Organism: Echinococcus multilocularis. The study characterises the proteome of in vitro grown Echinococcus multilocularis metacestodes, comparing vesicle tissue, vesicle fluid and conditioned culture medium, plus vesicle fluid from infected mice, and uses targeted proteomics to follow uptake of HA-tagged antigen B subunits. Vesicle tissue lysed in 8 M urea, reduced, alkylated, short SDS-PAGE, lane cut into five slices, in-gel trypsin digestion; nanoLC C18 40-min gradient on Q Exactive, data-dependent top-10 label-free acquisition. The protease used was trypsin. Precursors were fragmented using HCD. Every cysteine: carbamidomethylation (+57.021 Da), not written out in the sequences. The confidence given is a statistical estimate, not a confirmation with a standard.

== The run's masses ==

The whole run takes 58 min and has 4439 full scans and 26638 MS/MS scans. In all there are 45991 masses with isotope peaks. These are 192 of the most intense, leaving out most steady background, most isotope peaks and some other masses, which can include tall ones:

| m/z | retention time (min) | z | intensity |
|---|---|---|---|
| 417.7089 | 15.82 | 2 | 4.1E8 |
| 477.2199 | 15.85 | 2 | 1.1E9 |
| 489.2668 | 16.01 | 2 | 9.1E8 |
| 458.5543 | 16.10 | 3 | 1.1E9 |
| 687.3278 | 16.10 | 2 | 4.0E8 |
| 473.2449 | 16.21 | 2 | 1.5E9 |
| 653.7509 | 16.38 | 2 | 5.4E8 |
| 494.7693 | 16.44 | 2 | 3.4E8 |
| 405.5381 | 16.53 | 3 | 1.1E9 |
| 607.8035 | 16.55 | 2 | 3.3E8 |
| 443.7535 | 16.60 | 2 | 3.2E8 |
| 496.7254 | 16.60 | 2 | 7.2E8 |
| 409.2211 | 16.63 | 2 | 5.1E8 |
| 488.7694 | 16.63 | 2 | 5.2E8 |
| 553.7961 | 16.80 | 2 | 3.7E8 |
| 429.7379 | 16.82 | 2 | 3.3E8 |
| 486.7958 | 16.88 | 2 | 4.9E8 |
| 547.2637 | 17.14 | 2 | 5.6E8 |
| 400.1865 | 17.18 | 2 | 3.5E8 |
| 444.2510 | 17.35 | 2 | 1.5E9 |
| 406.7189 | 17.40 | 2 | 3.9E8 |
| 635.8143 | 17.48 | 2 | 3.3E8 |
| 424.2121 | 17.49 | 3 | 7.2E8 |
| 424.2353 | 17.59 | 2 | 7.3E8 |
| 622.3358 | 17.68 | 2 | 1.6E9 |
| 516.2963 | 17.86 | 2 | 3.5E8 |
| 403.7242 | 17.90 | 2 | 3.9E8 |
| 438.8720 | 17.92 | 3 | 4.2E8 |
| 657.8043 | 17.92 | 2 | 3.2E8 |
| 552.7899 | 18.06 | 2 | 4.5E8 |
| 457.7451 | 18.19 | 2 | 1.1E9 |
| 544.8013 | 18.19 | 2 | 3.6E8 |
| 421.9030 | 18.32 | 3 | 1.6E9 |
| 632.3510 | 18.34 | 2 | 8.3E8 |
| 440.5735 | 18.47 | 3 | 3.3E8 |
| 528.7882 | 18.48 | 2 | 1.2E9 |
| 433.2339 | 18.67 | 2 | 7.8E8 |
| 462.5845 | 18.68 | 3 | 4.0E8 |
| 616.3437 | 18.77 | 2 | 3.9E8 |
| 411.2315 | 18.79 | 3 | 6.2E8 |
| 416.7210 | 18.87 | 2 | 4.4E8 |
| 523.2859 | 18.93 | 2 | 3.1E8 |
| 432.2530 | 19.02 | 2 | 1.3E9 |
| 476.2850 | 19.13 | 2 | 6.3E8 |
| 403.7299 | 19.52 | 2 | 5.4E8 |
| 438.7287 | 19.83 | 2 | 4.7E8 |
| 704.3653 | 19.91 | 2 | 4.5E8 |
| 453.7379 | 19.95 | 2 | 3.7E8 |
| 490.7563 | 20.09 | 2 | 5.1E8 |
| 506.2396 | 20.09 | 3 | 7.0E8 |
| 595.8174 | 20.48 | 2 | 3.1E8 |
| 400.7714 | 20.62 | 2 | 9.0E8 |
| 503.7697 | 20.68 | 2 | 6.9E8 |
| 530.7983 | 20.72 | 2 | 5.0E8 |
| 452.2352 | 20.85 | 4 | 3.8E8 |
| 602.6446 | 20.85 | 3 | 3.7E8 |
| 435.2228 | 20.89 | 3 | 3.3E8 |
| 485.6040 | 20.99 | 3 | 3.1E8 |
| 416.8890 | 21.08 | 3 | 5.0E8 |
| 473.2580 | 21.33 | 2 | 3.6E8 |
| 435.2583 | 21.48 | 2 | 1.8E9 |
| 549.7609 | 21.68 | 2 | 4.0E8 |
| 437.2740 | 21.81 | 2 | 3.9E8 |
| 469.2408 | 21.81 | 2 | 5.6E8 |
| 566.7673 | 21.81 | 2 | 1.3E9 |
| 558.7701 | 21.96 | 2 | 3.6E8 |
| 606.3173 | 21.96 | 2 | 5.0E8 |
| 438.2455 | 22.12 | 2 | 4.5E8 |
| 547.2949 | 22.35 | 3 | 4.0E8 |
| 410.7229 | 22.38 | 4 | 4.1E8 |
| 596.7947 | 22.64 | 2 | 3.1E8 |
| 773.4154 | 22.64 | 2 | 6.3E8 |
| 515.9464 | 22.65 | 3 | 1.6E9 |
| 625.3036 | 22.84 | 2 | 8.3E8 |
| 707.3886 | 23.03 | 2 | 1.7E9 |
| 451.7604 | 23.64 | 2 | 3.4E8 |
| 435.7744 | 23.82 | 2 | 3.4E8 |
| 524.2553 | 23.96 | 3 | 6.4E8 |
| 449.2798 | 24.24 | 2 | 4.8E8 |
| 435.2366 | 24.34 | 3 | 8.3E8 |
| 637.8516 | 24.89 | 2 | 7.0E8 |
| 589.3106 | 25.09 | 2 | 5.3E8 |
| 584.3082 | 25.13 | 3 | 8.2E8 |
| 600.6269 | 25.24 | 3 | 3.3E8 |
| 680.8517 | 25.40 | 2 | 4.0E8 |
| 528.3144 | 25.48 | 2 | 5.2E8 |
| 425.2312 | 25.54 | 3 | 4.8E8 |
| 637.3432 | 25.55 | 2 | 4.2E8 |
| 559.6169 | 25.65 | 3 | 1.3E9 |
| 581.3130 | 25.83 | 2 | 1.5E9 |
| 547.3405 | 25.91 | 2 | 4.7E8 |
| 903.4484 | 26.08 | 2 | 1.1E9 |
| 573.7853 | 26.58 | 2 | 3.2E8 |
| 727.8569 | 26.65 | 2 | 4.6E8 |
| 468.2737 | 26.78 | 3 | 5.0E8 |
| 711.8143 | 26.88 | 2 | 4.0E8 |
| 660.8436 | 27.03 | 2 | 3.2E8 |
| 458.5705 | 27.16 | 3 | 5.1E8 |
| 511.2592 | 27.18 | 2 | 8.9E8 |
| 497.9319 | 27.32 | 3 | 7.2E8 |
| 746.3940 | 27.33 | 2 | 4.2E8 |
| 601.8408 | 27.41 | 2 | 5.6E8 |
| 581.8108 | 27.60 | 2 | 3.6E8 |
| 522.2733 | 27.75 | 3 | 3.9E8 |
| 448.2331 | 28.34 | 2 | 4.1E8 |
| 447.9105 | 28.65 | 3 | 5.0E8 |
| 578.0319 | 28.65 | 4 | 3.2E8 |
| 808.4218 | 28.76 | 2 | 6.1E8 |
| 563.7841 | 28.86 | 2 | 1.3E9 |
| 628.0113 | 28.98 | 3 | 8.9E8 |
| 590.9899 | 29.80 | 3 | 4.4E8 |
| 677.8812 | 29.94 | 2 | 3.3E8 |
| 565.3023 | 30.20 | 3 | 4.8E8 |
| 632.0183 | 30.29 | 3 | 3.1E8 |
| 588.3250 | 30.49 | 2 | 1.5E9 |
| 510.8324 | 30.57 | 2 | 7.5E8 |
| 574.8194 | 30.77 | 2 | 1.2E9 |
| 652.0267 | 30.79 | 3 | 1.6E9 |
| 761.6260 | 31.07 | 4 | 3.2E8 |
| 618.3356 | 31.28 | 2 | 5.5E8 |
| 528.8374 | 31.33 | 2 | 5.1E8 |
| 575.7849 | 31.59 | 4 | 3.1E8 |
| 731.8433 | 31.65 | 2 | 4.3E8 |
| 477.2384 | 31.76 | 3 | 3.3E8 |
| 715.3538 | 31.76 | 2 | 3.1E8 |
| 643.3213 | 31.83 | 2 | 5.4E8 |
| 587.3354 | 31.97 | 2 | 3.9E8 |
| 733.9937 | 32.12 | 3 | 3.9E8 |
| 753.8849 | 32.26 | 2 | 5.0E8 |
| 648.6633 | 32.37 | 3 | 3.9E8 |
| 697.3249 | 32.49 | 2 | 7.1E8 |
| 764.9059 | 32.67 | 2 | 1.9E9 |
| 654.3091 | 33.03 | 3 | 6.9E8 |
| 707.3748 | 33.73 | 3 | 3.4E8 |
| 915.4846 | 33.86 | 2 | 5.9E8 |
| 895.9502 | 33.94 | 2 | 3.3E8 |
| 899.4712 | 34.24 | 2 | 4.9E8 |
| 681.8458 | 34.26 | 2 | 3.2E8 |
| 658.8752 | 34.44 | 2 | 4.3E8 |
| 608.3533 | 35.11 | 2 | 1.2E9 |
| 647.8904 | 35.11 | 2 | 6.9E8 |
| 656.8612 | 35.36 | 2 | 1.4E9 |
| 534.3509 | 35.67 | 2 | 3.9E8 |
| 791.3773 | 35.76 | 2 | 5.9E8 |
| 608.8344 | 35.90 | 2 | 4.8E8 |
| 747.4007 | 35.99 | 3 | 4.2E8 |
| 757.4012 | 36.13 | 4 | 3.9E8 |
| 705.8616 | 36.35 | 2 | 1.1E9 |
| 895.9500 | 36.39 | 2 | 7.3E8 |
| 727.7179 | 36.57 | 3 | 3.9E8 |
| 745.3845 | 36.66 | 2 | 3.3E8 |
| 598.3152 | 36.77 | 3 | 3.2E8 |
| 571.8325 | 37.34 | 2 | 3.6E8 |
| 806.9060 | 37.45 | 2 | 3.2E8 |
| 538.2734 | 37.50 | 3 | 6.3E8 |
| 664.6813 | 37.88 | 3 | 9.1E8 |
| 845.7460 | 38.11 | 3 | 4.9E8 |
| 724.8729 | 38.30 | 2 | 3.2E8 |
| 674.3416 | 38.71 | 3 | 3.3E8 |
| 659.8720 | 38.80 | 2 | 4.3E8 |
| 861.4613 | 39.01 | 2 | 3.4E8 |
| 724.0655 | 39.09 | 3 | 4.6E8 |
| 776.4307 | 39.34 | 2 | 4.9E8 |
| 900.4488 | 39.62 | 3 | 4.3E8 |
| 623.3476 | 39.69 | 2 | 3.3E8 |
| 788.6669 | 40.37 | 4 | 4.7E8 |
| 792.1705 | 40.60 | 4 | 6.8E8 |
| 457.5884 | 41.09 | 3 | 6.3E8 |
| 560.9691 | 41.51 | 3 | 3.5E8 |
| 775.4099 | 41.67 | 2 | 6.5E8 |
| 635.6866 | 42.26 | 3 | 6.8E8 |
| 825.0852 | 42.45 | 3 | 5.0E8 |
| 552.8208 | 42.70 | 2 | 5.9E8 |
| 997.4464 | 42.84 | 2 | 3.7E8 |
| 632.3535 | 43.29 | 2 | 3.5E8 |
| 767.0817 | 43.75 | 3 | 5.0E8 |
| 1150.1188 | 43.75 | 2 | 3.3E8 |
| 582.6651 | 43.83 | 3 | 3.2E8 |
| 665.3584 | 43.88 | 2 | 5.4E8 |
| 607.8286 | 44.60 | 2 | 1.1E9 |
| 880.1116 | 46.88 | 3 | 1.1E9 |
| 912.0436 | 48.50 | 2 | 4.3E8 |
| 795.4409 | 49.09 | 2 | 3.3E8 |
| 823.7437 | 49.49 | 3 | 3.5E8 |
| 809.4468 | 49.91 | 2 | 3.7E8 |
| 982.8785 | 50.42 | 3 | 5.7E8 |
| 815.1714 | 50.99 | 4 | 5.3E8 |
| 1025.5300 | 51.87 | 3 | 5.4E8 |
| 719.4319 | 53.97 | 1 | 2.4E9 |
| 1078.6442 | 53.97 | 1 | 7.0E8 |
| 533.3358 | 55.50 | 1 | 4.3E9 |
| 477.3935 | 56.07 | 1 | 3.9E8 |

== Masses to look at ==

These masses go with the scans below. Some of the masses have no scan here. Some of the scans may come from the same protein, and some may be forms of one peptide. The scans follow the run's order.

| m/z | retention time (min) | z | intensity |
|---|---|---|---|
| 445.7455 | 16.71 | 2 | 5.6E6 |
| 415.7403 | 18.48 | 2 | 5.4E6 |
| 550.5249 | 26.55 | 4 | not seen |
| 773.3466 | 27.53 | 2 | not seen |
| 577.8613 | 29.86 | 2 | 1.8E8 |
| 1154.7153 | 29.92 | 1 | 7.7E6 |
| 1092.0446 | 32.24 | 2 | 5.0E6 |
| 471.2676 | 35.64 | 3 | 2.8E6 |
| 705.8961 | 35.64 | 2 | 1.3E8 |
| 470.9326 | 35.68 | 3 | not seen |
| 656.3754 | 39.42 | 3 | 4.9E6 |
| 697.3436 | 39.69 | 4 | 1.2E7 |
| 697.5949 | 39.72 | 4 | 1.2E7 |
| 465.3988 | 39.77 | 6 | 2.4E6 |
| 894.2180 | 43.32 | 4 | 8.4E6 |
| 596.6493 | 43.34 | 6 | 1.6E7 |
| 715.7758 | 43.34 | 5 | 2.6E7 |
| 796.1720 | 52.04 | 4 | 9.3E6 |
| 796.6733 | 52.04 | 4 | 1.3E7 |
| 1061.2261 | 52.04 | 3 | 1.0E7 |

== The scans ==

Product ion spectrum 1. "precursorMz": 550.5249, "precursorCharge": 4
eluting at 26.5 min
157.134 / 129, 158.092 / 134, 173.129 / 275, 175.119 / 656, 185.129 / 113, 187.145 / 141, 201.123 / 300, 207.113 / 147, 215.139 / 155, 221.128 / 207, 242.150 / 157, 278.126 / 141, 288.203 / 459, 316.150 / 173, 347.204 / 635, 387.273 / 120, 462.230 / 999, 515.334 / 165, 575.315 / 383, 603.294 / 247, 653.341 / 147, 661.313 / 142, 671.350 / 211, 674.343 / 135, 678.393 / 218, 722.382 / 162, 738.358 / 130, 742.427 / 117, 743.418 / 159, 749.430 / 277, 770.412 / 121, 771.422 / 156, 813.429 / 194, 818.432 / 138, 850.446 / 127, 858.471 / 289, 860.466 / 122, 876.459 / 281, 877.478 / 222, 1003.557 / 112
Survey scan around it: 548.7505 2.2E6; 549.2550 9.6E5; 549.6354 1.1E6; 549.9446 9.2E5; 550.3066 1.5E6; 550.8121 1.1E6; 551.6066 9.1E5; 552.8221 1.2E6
Marked peaks: 462.230 y4, 175.119 y1, 347.204 y3, 575.315 y5, 201.123 b2, 876.459 y8, 173.129 a2, 316.150 b3, 722.382 y6, 771.422 b7, 661.313 b11(2+), 158.092 y1-NH3, 738.358 b13(2+)
Top hit: LSDIKDVEHHM(+15.99)PGFLDATR as its M+2 isotope (firm)
From: Inorganic pyrophosphatase (EmuJ_000487400, A0A068Y611)

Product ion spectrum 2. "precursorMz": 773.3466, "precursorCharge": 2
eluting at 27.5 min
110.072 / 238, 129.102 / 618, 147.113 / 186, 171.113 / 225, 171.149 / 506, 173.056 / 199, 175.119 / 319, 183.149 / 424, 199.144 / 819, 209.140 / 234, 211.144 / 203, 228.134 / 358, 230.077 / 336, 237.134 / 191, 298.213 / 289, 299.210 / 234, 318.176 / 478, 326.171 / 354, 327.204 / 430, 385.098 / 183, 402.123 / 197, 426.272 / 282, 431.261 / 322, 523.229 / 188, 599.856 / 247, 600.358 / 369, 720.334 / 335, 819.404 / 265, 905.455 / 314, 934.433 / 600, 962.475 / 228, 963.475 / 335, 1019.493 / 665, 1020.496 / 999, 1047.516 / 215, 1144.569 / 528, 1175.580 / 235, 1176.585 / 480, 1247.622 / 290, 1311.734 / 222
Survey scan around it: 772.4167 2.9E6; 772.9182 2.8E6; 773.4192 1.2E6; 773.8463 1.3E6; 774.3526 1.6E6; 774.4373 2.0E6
Marked peaks: 129.102 y1-H2O, 934.433 y8, 1144.569 y10, 318.176 y3, 326.171 internal DPI, 720.334 y6, 431.261 y4, 819.404 y7, 1047.516 y9, 173.056 b2, 402.123 b4, 147.113 y1, 385.098 b4-NH3
Top hit: GDNDPIDVCEIGNK (firm)
From: Inorganic pyrophosphatase (EmuJ_000487400, A0A068Y611)
Likely co-fragmented peptide: VVVAGVGGPSVVTCSR, 2+, precursor 772.42. Ions: 175.119 y1, 199.144 b2, 298.213 b3, 426.272 b5, 523.229 y4, 905.455 y8, 962.475 y9, 1019.493 y10, 1175.580 y12

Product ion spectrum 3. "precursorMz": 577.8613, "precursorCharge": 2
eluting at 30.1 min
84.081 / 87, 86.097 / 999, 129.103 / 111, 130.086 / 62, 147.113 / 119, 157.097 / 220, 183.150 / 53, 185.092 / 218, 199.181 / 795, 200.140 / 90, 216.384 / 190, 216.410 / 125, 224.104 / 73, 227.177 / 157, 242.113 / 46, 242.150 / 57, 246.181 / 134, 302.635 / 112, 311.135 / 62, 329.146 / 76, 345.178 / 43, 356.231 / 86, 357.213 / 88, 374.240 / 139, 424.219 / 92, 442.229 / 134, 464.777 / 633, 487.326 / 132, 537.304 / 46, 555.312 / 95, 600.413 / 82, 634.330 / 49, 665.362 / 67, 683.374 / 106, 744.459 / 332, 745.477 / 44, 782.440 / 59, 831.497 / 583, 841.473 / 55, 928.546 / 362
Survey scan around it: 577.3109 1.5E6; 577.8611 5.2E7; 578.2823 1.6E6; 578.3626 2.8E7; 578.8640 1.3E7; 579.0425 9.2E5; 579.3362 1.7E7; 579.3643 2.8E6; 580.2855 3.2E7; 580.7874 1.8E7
Marked peaks: 86.097 imm. L/I, 199.181 a2, 464.777 y9(2+), 831.497 y8, 928.546 y9, 744.459 y7, 157.097 internal PS-CO, 185.092 internal PS, 227.177 b2, 374.240 y3, 442.229 internal PSGSI, 246.181 y2, 487.326 y4, 147.113 y1, 129.103 y1-H2O, 555.312 b6, 357.213 y3-NH3, 84.081 imm. K-NH3, 356.231 y3-H2O, 600.413 y5, 329.146 internal PSGS, 224.104 internal PSG-H2O, 130.086 y1-NH3, 242.150 internal IQ, 242.113 internal PSG, 537.304 b6-H2O, 345.178 internal SGSI
Top hit: IIPSGSIIQVK (firm)
From: Inorganic pyrophosphatase (EmuJ_000487400, A0A068Y611)

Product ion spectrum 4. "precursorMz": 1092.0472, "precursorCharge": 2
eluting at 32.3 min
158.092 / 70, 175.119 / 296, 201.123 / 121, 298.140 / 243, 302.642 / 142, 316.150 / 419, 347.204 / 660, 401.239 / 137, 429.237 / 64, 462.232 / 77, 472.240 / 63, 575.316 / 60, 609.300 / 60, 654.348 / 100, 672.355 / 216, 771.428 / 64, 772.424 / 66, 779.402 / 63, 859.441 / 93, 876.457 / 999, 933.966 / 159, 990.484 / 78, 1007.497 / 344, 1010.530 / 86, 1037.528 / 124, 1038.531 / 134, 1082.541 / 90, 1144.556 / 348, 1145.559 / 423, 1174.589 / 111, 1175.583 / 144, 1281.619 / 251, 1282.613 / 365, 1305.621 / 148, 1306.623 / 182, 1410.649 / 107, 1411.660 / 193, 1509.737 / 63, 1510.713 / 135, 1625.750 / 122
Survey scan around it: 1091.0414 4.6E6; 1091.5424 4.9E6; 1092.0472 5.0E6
Marked peaks: 876.457 y8, 347.204 y3, 1145.559 y10+i, 316.150 b3, 1282.613 y11+i, 1144.556 y10, 1007.497 y9, 175.119 y1, 1281.619 y11, 298.140 b3-H2O, 672.355 b6, 1411.660 y12+i, 1306.623 b11+i, 1305.621 b11, 1175.583 b10+i, 401.239 a4, 1038.531 b9+i, 1037.528 b9, 201.123 b2, 1174.589 b10, 1410.649 y12, 654.348 b6-H2O, 859.441 y8-NH3, 1082.541 prec-NH3(2+), 990.484 y9-NH3, 462.232 y4, 158.092 y1-NH3, 772.424 b7+i, 429.237 b4, 771.428 b7, 779.402 y7, 1509.737 y13, 472.240 internal DIKD, 575.316 y5
Top hit: LSDIKDVEHHMPGFLDATR as its M+2 isotope (firm)
From: Inorganic pyrophosphatase (EmuJ_000487400, A0A068Y611)

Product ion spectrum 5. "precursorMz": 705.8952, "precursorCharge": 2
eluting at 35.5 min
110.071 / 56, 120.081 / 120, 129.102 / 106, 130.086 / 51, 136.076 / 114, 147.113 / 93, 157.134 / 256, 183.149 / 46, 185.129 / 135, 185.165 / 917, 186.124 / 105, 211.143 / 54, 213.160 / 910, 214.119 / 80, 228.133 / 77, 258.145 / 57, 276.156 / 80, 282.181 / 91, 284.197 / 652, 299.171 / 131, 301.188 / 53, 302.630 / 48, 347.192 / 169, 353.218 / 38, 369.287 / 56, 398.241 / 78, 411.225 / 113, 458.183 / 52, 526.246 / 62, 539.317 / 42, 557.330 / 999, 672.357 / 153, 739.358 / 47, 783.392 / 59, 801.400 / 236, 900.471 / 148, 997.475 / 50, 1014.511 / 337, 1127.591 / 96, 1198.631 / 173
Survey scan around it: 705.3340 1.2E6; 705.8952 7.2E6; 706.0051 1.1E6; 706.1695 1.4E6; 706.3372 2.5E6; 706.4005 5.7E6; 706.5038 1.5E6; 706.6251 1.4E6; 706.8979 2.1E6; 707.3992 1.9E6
Marked peaks: 557.330 y5, 185.165 a2, 213.160 b2, 284.197 b3, 1014.511 y9, 157.134 internal IA-CO, 801.400 y7, 1198.631 y11, 347.192 y3, 672.357 y6, 900.471 y8, 185.129 internal IA, 299.171 internal AIN, 411.225 internal PLAE, 129.102 y1-H2O, 186.124 internal NV-CO, 1127.591 y10, 147.113 y1, 282.181 internal PLA, 214.119 internal NV, 276.156 y2, 398.241 internal AINV, 228.133 internal IN, 783.392 y7-H2O, 258.145 y2-H2O, 211.143 internal PL, 130.086 y1-NH3, 997.475 y9-NH3, 183.149 internal PL-CO, 539.317 y5-H2O
Top hit: VIAINVEDPLAEK (firm)
From: Inorganic pyrophosphatase (EmuJ_000487400, A0A068Y611)

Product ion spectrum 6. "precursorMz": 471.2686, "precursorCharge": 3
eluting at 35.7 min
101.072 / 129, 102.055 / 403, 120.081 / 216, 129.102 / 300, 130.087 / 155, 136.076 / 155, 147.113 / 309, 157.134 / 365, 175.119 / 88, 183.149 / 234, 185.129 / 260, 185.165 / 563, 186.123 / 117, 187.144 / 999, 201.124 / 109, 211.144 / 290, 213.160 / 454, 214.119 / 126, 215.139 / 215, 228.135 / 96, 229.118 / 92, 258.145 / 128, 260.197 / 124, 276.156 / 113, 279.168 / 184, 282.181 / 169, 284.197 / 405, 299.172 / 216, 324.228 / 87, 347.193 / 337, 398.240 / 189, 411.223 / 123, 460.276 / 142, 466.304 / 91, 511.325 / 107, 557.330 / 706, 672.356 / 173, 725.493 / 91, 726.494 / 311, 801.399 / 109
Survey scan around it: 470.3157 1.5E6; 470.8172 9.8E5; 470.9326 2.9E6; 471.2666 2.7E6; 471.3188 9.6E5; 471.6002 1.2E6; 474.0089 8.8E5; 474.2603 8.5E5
Marked peaks: 557.330 y5, 185.165 a2, 213.160 b2, 284.197 b3, 102.055 imm. E, 157.134 internal IA-CO, 347.193 y3, 147.113 y1, 129.102 y1-H2O, 211.144 internal PL, 185.129 internal IA, 183.149 internal PL-CO, 299.172 internal AIN, 398.240 internal AINV, 279.168 y5(2+), 672.356 y6, 282.181 internal PLA, 130.087 y1-NH3, 460.276 y4, 258.145 y2-H2O, 214.119 internal NV, 411.223 internal PLAE, 186.123 internal NV-CO, 276.156 y2, 801.399 y7, 201.124 internal VE-CO, 511.325 b5, 228.135 internal IN, 229.118 internal VE
Top hit: VIAINVEDPLAEK as its M+1 isotope (firm)
From: Inorganic pyrophosphatase (EmuJ_000487400, A0A068Y611)

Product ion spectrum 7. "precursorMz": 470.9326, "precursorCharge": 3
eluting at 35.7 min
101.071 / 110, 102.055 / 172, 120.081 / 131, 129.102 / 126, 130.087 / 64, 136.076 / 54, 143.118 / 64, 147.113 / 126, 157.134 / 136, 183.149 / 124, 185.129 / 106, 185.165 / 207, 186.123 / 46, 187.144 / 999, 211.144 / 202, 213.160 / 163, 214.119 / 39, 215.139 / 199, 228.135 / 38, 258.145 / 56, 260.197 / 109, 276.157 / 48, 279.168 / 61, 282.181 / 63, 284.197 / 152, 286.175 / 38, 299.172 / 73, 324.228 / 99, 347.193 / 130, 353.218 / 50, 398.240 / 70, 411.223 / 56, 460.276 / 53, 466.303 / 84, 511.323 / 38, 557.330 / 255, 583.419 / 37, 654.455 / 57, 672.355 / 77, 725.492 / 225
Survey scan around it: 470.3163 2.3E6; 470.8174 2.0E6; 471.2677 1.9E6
The same neutral mass as scan 5, at another charge and at about the same time. Shared peaks include scan 5's b2, b3, y1, y2, y3, y5 and y6.
Marked peaks: 557.330 y5, 185.165 a2, 102.055 imm. E, 213.160 b2, 284.197 b3, 347.193 y3, 147.113 y1, 129.102 y1-H2O, 672.355 y6, 299.172 internal AIN, 398.240 internal AINV, 130.087 y1-NH3, 282.181 internal PLA, 279.168 y5(2+), 258.145 y2-H2O, 411.223 internal PLAE, 460.276 y4, 276.157 y2, 511.323 b5
Top hit: VIAINVEDPLAEK (firm)
From: Inorganic pyrophosphatase (EmuJ_000487400, A0A068Y611)

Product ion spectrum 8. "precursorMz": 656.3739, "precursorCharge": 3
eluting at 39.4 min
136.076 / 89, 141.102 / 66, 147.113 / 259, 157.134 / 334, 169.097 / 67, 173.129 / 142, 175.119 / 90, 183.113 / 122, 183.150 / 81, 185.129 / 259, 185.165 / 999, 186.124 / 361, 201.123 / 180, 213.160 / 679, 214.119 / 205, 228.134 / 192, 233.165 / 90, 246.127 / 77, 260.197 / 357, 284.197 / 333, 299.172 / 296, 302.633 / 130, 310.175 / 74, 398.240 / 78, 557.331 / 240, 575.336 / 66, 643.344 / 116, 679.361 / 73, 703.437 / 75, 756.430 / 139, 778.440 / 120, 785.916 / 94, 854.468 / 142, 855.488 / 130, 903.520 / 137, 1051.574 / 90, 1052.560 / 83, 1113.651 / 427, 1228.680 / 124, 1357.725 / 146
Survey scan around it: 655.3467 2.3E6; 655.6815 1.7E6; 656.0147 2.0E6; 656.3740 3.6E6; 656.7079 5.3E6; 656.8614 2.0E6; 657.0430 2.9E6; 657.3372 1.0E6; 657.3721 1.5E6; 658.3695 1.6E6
Against scan 7, the neutral mass is about 556.32 Da heavier. Shared peaks include scan 7's b2, b3 and y1. Moved by the same mass, divided by the ion's charge: scan 7's y3 to 903.520 (y8 here), y5 to 1113.651 (y10 here), y5(2+) to 557.331 (y10(2+) here), y6 to 1228.680 (y11 here).
Marked peaks: 185.165 a2, 213.160 b2, 1113.651 y10, 186.124 internal NV-CO, 260.197 y2, 157.134 internal IA-CO, 284.197 b3, 299.172 internal AIN, 147.113 y1, 185.129 internal IA, 557.331 y10(2+), 214.119 internal NV, 228.134 internal IN, 201.123 internal LS, 1357.725 y12, 854.468 b8, 173.129 internal LS-CO, 903.520 y8, 1228.680 y11, 183.113 internal LS-H2O, 785.916 y14(2+), 398.240 internal AINV, 703.437 y6, 679.361 y12(2+), 575.336 y5
Top hit: VIAINVEDPLAEKLSDIK (firm)
From: Inorganic pyrophosphatase (EmuJ_000487400, A0A068Y611)

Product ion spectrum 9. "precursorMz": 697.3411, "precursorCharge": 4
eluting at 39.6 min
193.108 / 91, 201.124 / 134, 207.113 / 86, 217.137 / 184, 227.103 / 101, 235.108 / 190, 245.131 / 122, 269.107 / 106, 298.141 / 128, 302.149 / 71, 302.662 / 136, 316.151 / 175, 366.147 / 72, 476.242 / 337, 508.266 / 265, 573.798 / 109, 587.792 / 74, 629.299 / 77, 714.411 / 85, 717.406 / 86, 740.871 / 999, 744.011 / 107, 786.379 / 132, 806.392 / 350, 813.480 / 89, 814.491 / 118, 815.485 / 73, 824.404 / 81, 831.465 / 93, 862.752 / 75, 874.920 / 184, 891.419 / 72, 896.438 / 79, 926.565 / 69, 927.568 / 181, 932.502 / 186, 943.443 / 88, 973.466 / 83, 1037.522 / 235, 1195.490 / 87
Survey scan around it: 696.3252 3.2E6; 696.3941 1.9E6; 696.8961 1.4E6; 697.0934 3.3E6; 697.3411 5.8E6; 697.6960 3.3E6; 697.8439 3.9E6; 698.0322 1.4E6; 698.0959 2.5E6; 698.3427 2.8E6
Marked peaks: 740.871 y12(2+), 806.392 y13(2+), 476.242 y7(2+), 508.266 y3, 1037.522 b9, 874.920 y14(2+), 316.151 b3, 201.124 b2, 786.379 y19(3+), 298.141 b3-H2O, 269.107 internal HM, 943.443 y15(2+), 629.299 y15(3+), 587.792 b10(2+), 891.419 y22(3+), 302.149 internal PGF
Top hit: LSDIKDVEHHMPGFLDATRDWFR as its M+1 isotope (good)
From: Inorganic pyrophosphatase (EmuJ_000487400, A0A068Y611)

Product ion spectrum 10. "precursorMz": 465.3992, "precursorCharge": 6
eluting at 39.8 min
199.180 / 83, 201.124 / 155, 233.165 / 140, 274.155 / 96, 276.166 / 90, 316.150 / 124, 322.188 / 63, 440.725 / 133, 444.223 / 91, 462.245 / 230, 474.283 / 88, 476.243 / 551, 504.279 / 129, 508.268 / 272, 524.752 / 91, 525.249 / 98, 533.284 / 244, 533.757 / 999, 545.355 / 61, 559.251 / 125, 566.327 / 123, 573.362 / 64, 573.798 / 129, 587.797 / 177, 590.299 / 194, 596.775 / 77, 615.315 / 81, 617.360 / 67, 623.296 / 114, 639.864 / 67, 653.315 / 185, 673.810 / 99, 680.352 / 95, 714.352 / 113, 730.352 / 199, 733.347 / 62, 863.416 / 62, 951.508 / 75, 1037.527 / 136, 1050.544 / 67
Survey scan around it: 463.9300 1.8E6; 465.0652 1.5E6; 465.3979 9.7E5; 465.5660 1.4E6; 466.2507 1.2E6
Marked peaks: 533.757 y8(2+), 476.243 y7(2+), 508.268 y3, 730.352 b13(2+), 590.299 y9(2+), 653.315 b11(2+), 587.797 b10(2+), 201.124 b2, 1037.527 b9, 440.725 y6(2+), 316.150 b3, 623.296 y4, 525.249 y8-NH3(2+), 444.223 internal DATR, 524.752 y8-H2O(2+), 322.188 y2, 863.416 y6-NH3
Top hit: LSDIKDVEHHMPGFLDATRDWFR as its M+2 isotope (firm)
From: Inorganic pyrophosphatase (EmuJ_000487400, A0A068Y611)

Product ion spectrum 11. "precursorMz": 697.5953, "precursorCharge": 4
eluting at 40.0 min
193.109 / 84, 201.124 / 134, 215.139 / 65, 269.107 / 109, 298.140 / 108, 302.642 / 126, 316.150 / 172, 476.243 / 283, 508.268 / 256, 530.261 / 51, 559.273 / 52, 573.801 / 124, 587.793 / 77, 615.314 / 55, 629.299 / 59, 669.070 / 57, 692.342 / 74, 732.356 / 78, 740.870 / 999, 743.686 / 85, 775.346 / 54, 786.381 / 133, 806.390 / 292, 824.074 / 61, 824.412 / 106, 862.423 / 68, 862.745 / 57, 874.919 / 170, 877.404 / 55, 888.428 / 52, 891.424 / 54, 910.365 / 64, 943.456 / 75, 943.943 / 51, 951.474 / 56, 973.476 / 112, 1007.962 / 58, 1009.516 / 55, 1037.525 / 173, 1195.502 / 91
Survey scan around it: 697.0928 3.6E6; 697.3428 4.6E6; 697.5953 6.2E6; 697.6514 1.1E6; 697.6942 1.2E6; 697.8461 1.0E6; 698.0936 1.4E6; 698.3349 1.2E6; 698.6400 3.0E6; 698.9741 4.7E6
Marked peaks: 740.870 y12(2+), 806.390 y13(2+), 476.243 y7(2+), 508.268 y3, 1037.525 b9, 316.150 b3, 874.919 y14(2+), 201.124 b2, 786.381 y19(3+), 269.107 internal HM, 298.140 b3-H2O, 824.412 y20(3+)+i, 743.686 y18(3+), 732.356 y12-NH3(2+), 587.793 b10(2+), 943.456 y15(2+), 692.342 y11(2+), 862.423 y21(3+), 824.074 y20(3+), 629.299 y15(3+), 1007.962 y16(2+), 951.474 y7, 891.424 y22(3+), 530.261 internal PGFLD
Top hit: LSDIKDVEHHMPGFLDATRDWFR as its M+2 isotope (firm)
From: Inorganic pyrophosphatase (EmuJ_000487400, A0A068Y611)

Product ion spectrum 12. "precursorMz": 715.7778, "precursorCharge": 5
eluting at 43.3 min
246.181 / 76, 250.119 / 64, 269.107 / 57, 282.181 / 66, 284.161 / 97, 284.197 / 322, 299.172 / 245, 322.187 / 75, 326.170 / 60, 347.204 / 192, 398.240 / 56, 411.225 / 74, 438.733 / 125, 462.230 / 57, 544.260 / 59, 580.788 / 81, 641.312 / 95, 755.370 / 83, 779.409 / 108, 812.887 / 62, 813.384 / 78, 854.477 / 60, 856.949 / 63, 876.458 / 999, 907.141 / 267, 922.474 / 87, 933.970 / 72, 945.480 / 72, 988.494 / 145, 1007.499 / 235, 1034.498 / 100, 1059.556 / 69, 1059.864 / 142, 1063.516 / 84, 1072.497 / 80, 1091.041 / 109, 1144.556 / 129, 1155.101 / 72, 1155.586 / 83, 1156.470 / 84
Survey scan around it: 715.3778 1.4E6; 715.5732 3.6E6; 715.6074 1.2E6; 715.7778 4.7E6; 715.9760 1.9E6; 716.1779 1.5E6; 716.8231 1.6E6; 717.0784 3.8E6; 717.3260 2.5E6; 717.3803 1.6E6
Marked peaks: 876.458 y8, 284.197 b3, 907.141 y24(3+), 299.172 internal AIN, 1007.499 y9, 347.204 y3, 988.494 y26(3+), 1144.556 y10, 438.733 y8(2+), 1091.041 y19(2+), 779.409 y7, 1034.498 y18(2+), 641.312 y11(2+), 755.370 y13(2+), 813.384 y14(2+)+i, 411.225 internal PLAE, 1155.101 y20(2+), 945.480 y25(3+), 282.181 internal PLA, 812.887 y14(2+), 326.170 internal DPL, 269.107 internal HM, 462.230 y4, 398.240 internal AINV
Top hit: VIAINVEDPLAEKLSDIKDVEHHMPGFLDATR as its M+2 isotope (firm)
From: Inorganic pyrophosphatase (EmuJ_000487400, A0A068Y611)

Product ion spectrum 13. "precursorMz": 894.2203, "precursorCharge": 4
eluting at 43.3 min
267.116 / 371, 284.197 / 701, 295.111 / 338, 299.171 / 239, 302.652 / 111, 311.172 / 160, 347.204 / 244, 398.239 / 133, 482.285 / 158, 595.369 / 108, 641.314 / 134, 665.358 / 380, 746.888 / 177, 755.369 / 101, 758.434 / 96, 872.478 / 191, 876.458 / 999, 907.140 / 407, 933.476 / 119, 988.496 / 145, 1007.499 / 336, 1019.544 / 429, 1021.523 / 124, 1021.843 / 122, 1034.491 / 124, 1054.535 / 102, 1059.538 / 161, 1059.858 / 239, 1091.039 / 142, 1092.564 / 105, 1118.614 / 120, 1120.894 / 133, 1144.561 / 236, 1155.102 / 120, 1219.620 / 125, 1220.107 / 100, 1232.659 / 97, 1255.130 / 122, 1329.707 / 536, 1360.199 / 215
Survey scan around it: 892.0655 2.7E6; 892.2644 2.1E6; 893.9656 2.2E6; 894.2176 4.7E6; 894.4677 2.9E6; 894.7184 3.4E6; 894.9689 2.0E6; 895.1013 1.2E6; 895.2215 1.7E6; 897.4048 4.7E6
Marked peaks: 876.458 y8, 284.197 b3, 907.140 y24(3+), 1007.499 y9, 347.204 y3, 299.171 internal AIN, 1144.561 y10, 1360.199 y24(2+), 1059.538 y28(3+), 988.496 y26(3+), 1091.039 y19(2+), 641.314 y11(2+), 1120.894 y30(3+), 398.239 internal AINV, 1219.620 y21(2+), 1021.523 y27(3+), 1034.491 y18(2+), 1255.130 y22(2+), 1118.614 b11-NH3, 1155.102 y20(2+), 933.476 y16(2+), 755.369 y13(2+)
Top hit: VIAINVEDPLAEKLSDIKDVEHHMPGFLDATR as its M+1 isotope (good)
From: Inorganic pyrophosphatase (EmuJ_000487400, A0A068Y611)

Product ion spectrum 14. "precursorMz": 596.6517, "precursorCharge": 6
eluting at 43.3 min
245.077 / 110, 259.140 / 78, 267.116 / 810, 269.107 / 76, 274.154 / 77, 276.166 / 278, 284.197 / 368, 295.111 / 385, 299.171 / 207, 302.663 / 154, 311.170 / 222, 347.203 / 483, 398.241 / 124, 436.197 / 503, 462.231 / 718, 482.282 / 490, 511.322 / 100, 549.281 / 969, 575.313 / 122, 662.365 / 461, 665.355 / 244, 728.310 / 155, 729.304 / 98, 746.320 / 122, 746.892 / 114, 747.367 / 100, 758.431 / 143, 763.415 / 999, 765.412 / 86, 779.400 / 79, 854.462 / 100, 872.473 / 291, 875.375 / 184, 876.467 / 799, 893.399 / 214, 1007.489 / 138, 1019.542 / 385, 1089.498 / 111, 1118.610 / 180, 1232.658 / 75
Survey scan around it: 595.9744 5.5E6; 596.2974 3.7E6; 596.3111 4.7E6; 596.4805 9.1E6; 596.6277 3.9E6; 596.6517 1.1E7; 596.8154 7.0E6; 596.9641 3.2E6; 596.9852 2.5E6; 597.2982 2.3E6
Marked peaks: 462.231 y4, 347.203 y3, 284.197 b3, 276.166 y2, 299.171 internal AIN, 1118.610 b11-NH3, 1007.489 y9, 398.241 internal AINV, 575.313 y5, 511.322 b5, 854.462 b8, 779.400 y7, 259.140 y2-NH3
Top hit: VIAINVEDPLAEKLSDIKDVEHHMPGFLDATR as its M+2 isotope (good)
From: Inorganic pyrophosphatase (EmuJ_000487400, A0A068Y611)

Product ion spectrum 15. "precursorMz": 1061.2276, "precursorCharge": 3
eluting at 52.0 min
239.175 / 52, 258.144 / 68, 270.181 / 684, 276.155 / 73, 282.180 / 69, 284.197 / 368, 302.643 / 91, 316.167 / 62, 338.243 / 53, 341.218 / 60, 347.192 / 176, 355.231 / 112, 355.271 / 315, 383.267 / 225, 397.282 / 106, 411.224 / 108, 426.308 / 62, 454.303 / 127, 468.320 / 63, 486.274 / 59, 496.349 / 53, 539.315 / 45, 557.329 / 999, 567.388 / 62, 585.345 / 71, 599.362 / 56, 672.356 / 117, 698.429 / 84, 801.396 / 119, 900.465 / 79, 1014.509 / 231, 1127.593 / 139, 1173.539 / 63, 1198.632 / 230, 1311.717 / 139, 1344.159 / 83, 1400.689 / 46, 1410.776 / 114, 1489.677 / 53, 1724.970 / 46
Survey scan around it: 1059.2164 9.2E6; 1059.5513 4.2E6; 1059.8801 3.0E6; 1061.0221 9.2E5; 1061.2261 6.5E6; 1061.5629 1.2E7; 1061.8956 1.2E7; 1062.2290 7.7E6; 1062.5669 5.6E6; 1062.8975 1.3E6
Relative to scan 7, the neutral mass is about 1770.88 Da heavier. Shared peaks include scan 7's y2, y3, y5 and y6.
Marked peaks: 557.329 y5, 270.181 b3, 284.197 internal LGI, 355.271 a4, 1014.509 y9, 1198.632 y11, 383.267 b4, 347.192 y3, 1311.717 y12, 1127.593 y10, 801.396 y7, 672.356 y6, 1410.776 y13, 355.231 internal GILA, 411.224 internal PLAE, 397.282 internal LGIL, 698.429 b7, 900.465 y8, 276.155 y2, 282.180 internal PLA, 258.144 y2-H2O, 316.167 internal LAM, 567.388 b6, 496.349 b5, 1724.970 y15, 539.315 y5-H2O
Top hit: VLGILAMIDEGETDWKVIAINVEDPLAEK (firm)
From: Inorganic pyrophosphatase (EmuJ_000487400, A0A068Y611)

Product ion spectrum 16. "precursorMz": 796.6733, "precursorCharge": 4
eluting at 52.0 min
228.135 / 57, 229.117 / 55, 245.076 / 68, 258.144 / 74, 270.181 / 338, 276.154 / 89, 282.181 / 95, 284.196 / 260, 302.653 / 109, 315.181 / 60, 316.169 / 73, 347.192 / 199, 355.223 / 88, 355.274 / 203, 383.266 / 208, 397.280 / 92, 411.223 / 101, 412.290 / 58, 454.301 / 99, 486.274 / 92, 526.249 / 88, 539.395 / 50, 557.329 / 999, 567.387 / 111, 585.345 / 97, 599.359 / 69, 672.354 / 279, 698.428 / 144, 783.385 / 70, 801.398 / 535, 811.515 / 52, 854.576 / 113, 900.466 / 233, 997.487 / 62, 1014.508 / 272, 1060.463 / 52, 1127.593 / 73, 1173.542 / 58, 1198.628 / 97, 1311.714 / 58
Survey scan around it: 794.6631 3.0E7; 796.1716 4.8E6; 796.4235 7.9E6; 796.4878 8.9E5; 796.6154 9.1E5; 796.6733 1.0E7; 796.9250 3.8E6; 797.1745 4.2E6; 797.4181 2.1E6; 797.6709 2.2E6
Marked peaks: 557.329 y5, 801.398 y7, 270.181 b3, 672.354 y6, 1014.508 y9, 284.196 internal LGI, 900.466 y8, 383.266 b4, 347.192 y3, 698.428 b7, 567.387 b6, 411.223 internal PLAE, 1198.628 y11, 282.181 internal PLA, 397.280 internal LGIL, 276.154 y2, 258.144 y2-H2O, 1127.593 y10, 316.169 internal LAM, 783.385 y7-H2O, 245.076 internal DE, 997.487 y9-NH3, 315.181 internal WK, 1311.714 y12, 412.290 internal KVIA, 228.135 internal IN, 229.117 internal ID, 811.515 b8, 539.395 a6
Top hit: VLGILAMIDEGETDWKVIAINVEDPLAEK as its M+2 isotope (firm)
From: Inorganic pyrophosphatase (EmuJ_000487400, A0A068Y611)

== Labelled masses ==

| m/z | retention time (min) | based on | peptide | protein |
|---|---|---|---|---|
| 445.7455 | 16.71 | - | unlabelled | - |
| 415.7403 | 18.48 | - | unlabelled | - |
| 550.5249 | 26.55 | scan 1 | LSDIKDVEHHM(+15.99)PGFLDATR as its M+2 isotope | Inorganic pyrophosphatase (A0A068Y611) |
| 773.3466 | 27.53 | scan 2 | GDNDPIDVCEIGNK | Inorganic pyrophosphatase (A0A068Y611) |
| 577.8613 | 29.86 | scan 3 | IIPSGSIIQVK | Inorganic pyrophosphatase (A0A068Y611) |
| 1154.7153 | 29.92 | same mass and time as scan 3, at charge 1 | IIPSGSIIQVK | Inorganic pyrophosphatase (A0A068Y611) |
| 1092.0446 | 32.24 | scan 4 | LSDIKDVEHHMPGFLDATR as its M+2 isotope | Inorganic pyrophosphatase (A0A068Y611) |
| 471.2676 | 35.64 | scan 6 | VIAINVEDPLAEK as its M+1 isotope | Inorganic pyrophosphatase (A0A068Y611) |
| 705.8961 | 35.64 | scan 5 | VIAINVEDPLAEK | Inorganic pyrophosphatase (A0A068Y611) |
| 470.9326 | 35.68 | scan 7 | VIAINVEDPLAEK | Inorganic pyrophosphatase (A0A068Y611) |
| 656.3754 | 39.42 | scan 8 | VIAINVEDPLAEKLSDIK | Inorganic pyrophosphatase (A0A068Y611) |
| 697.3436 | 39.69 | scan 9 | LSDIKDVEHHMPGFLDATRDWFR as its M+1 isotope | Inorganic pyrophosphatase (A0A068Y611) |
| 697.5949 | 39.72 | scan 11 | LSDIKDVEHHMPGFLDATRDWFR as its M+2 isotope | Inorganic pyrophosphatase (A0A068Y611) |
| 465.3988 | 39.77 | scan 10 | LSDIKDVEHHMPGFLDATRDWFR as its M+2 isotope | Inorganic pyrophosphatase (A0A068Y611) |
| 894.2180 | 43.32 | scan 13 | VIAINVEDPLAEKLSDIKDVEHHMPGFLDATR as its M+1 isotope | Inorganic pyrophosphatase (A0A068Y611) |
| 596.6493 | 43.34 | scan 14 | VIAINVEDPLAEKLSDIKDVEHHMPGFLDATR as its M+2 isotope | Inorganic pyrophosphatase (A0A068Y611) |
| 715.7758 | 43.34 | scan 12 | VIAINVEDPLAEKLSDIKDVEHHMPGFLDATR as its M+2 isotope | Inorganic pyrophosphatase (A0A068Y611) |
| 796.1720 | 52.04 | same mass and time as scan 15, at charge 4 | VLGILAMIDEGETDWKVIAINVEDPLAEK | Inorganic pyrophosphatase (A0A068Y611) |
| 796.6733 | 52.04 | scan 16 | VLGILAMIDEGETDWKVIAINVEDPLAEK as its M+2 isotope | Inorganic pyrophosphatase (A0A068Y611) |
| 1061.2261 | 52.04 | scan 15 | VLGILAMIDEGETDWKVIAINVEDPLAEK | Inorganic pyrophosphatase (A0A068Y611) |

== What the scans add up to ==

- Scans 1, 2, 3, 4, 5, 6, 7, 8, 9, 10, 11, 12, 13, 14, 15 and 16: 8 peptides of Inorganic pyrophosphatase (EmuJ_000487400, A0A068Y611). These scans cover residues 115-191 of its 288 residues.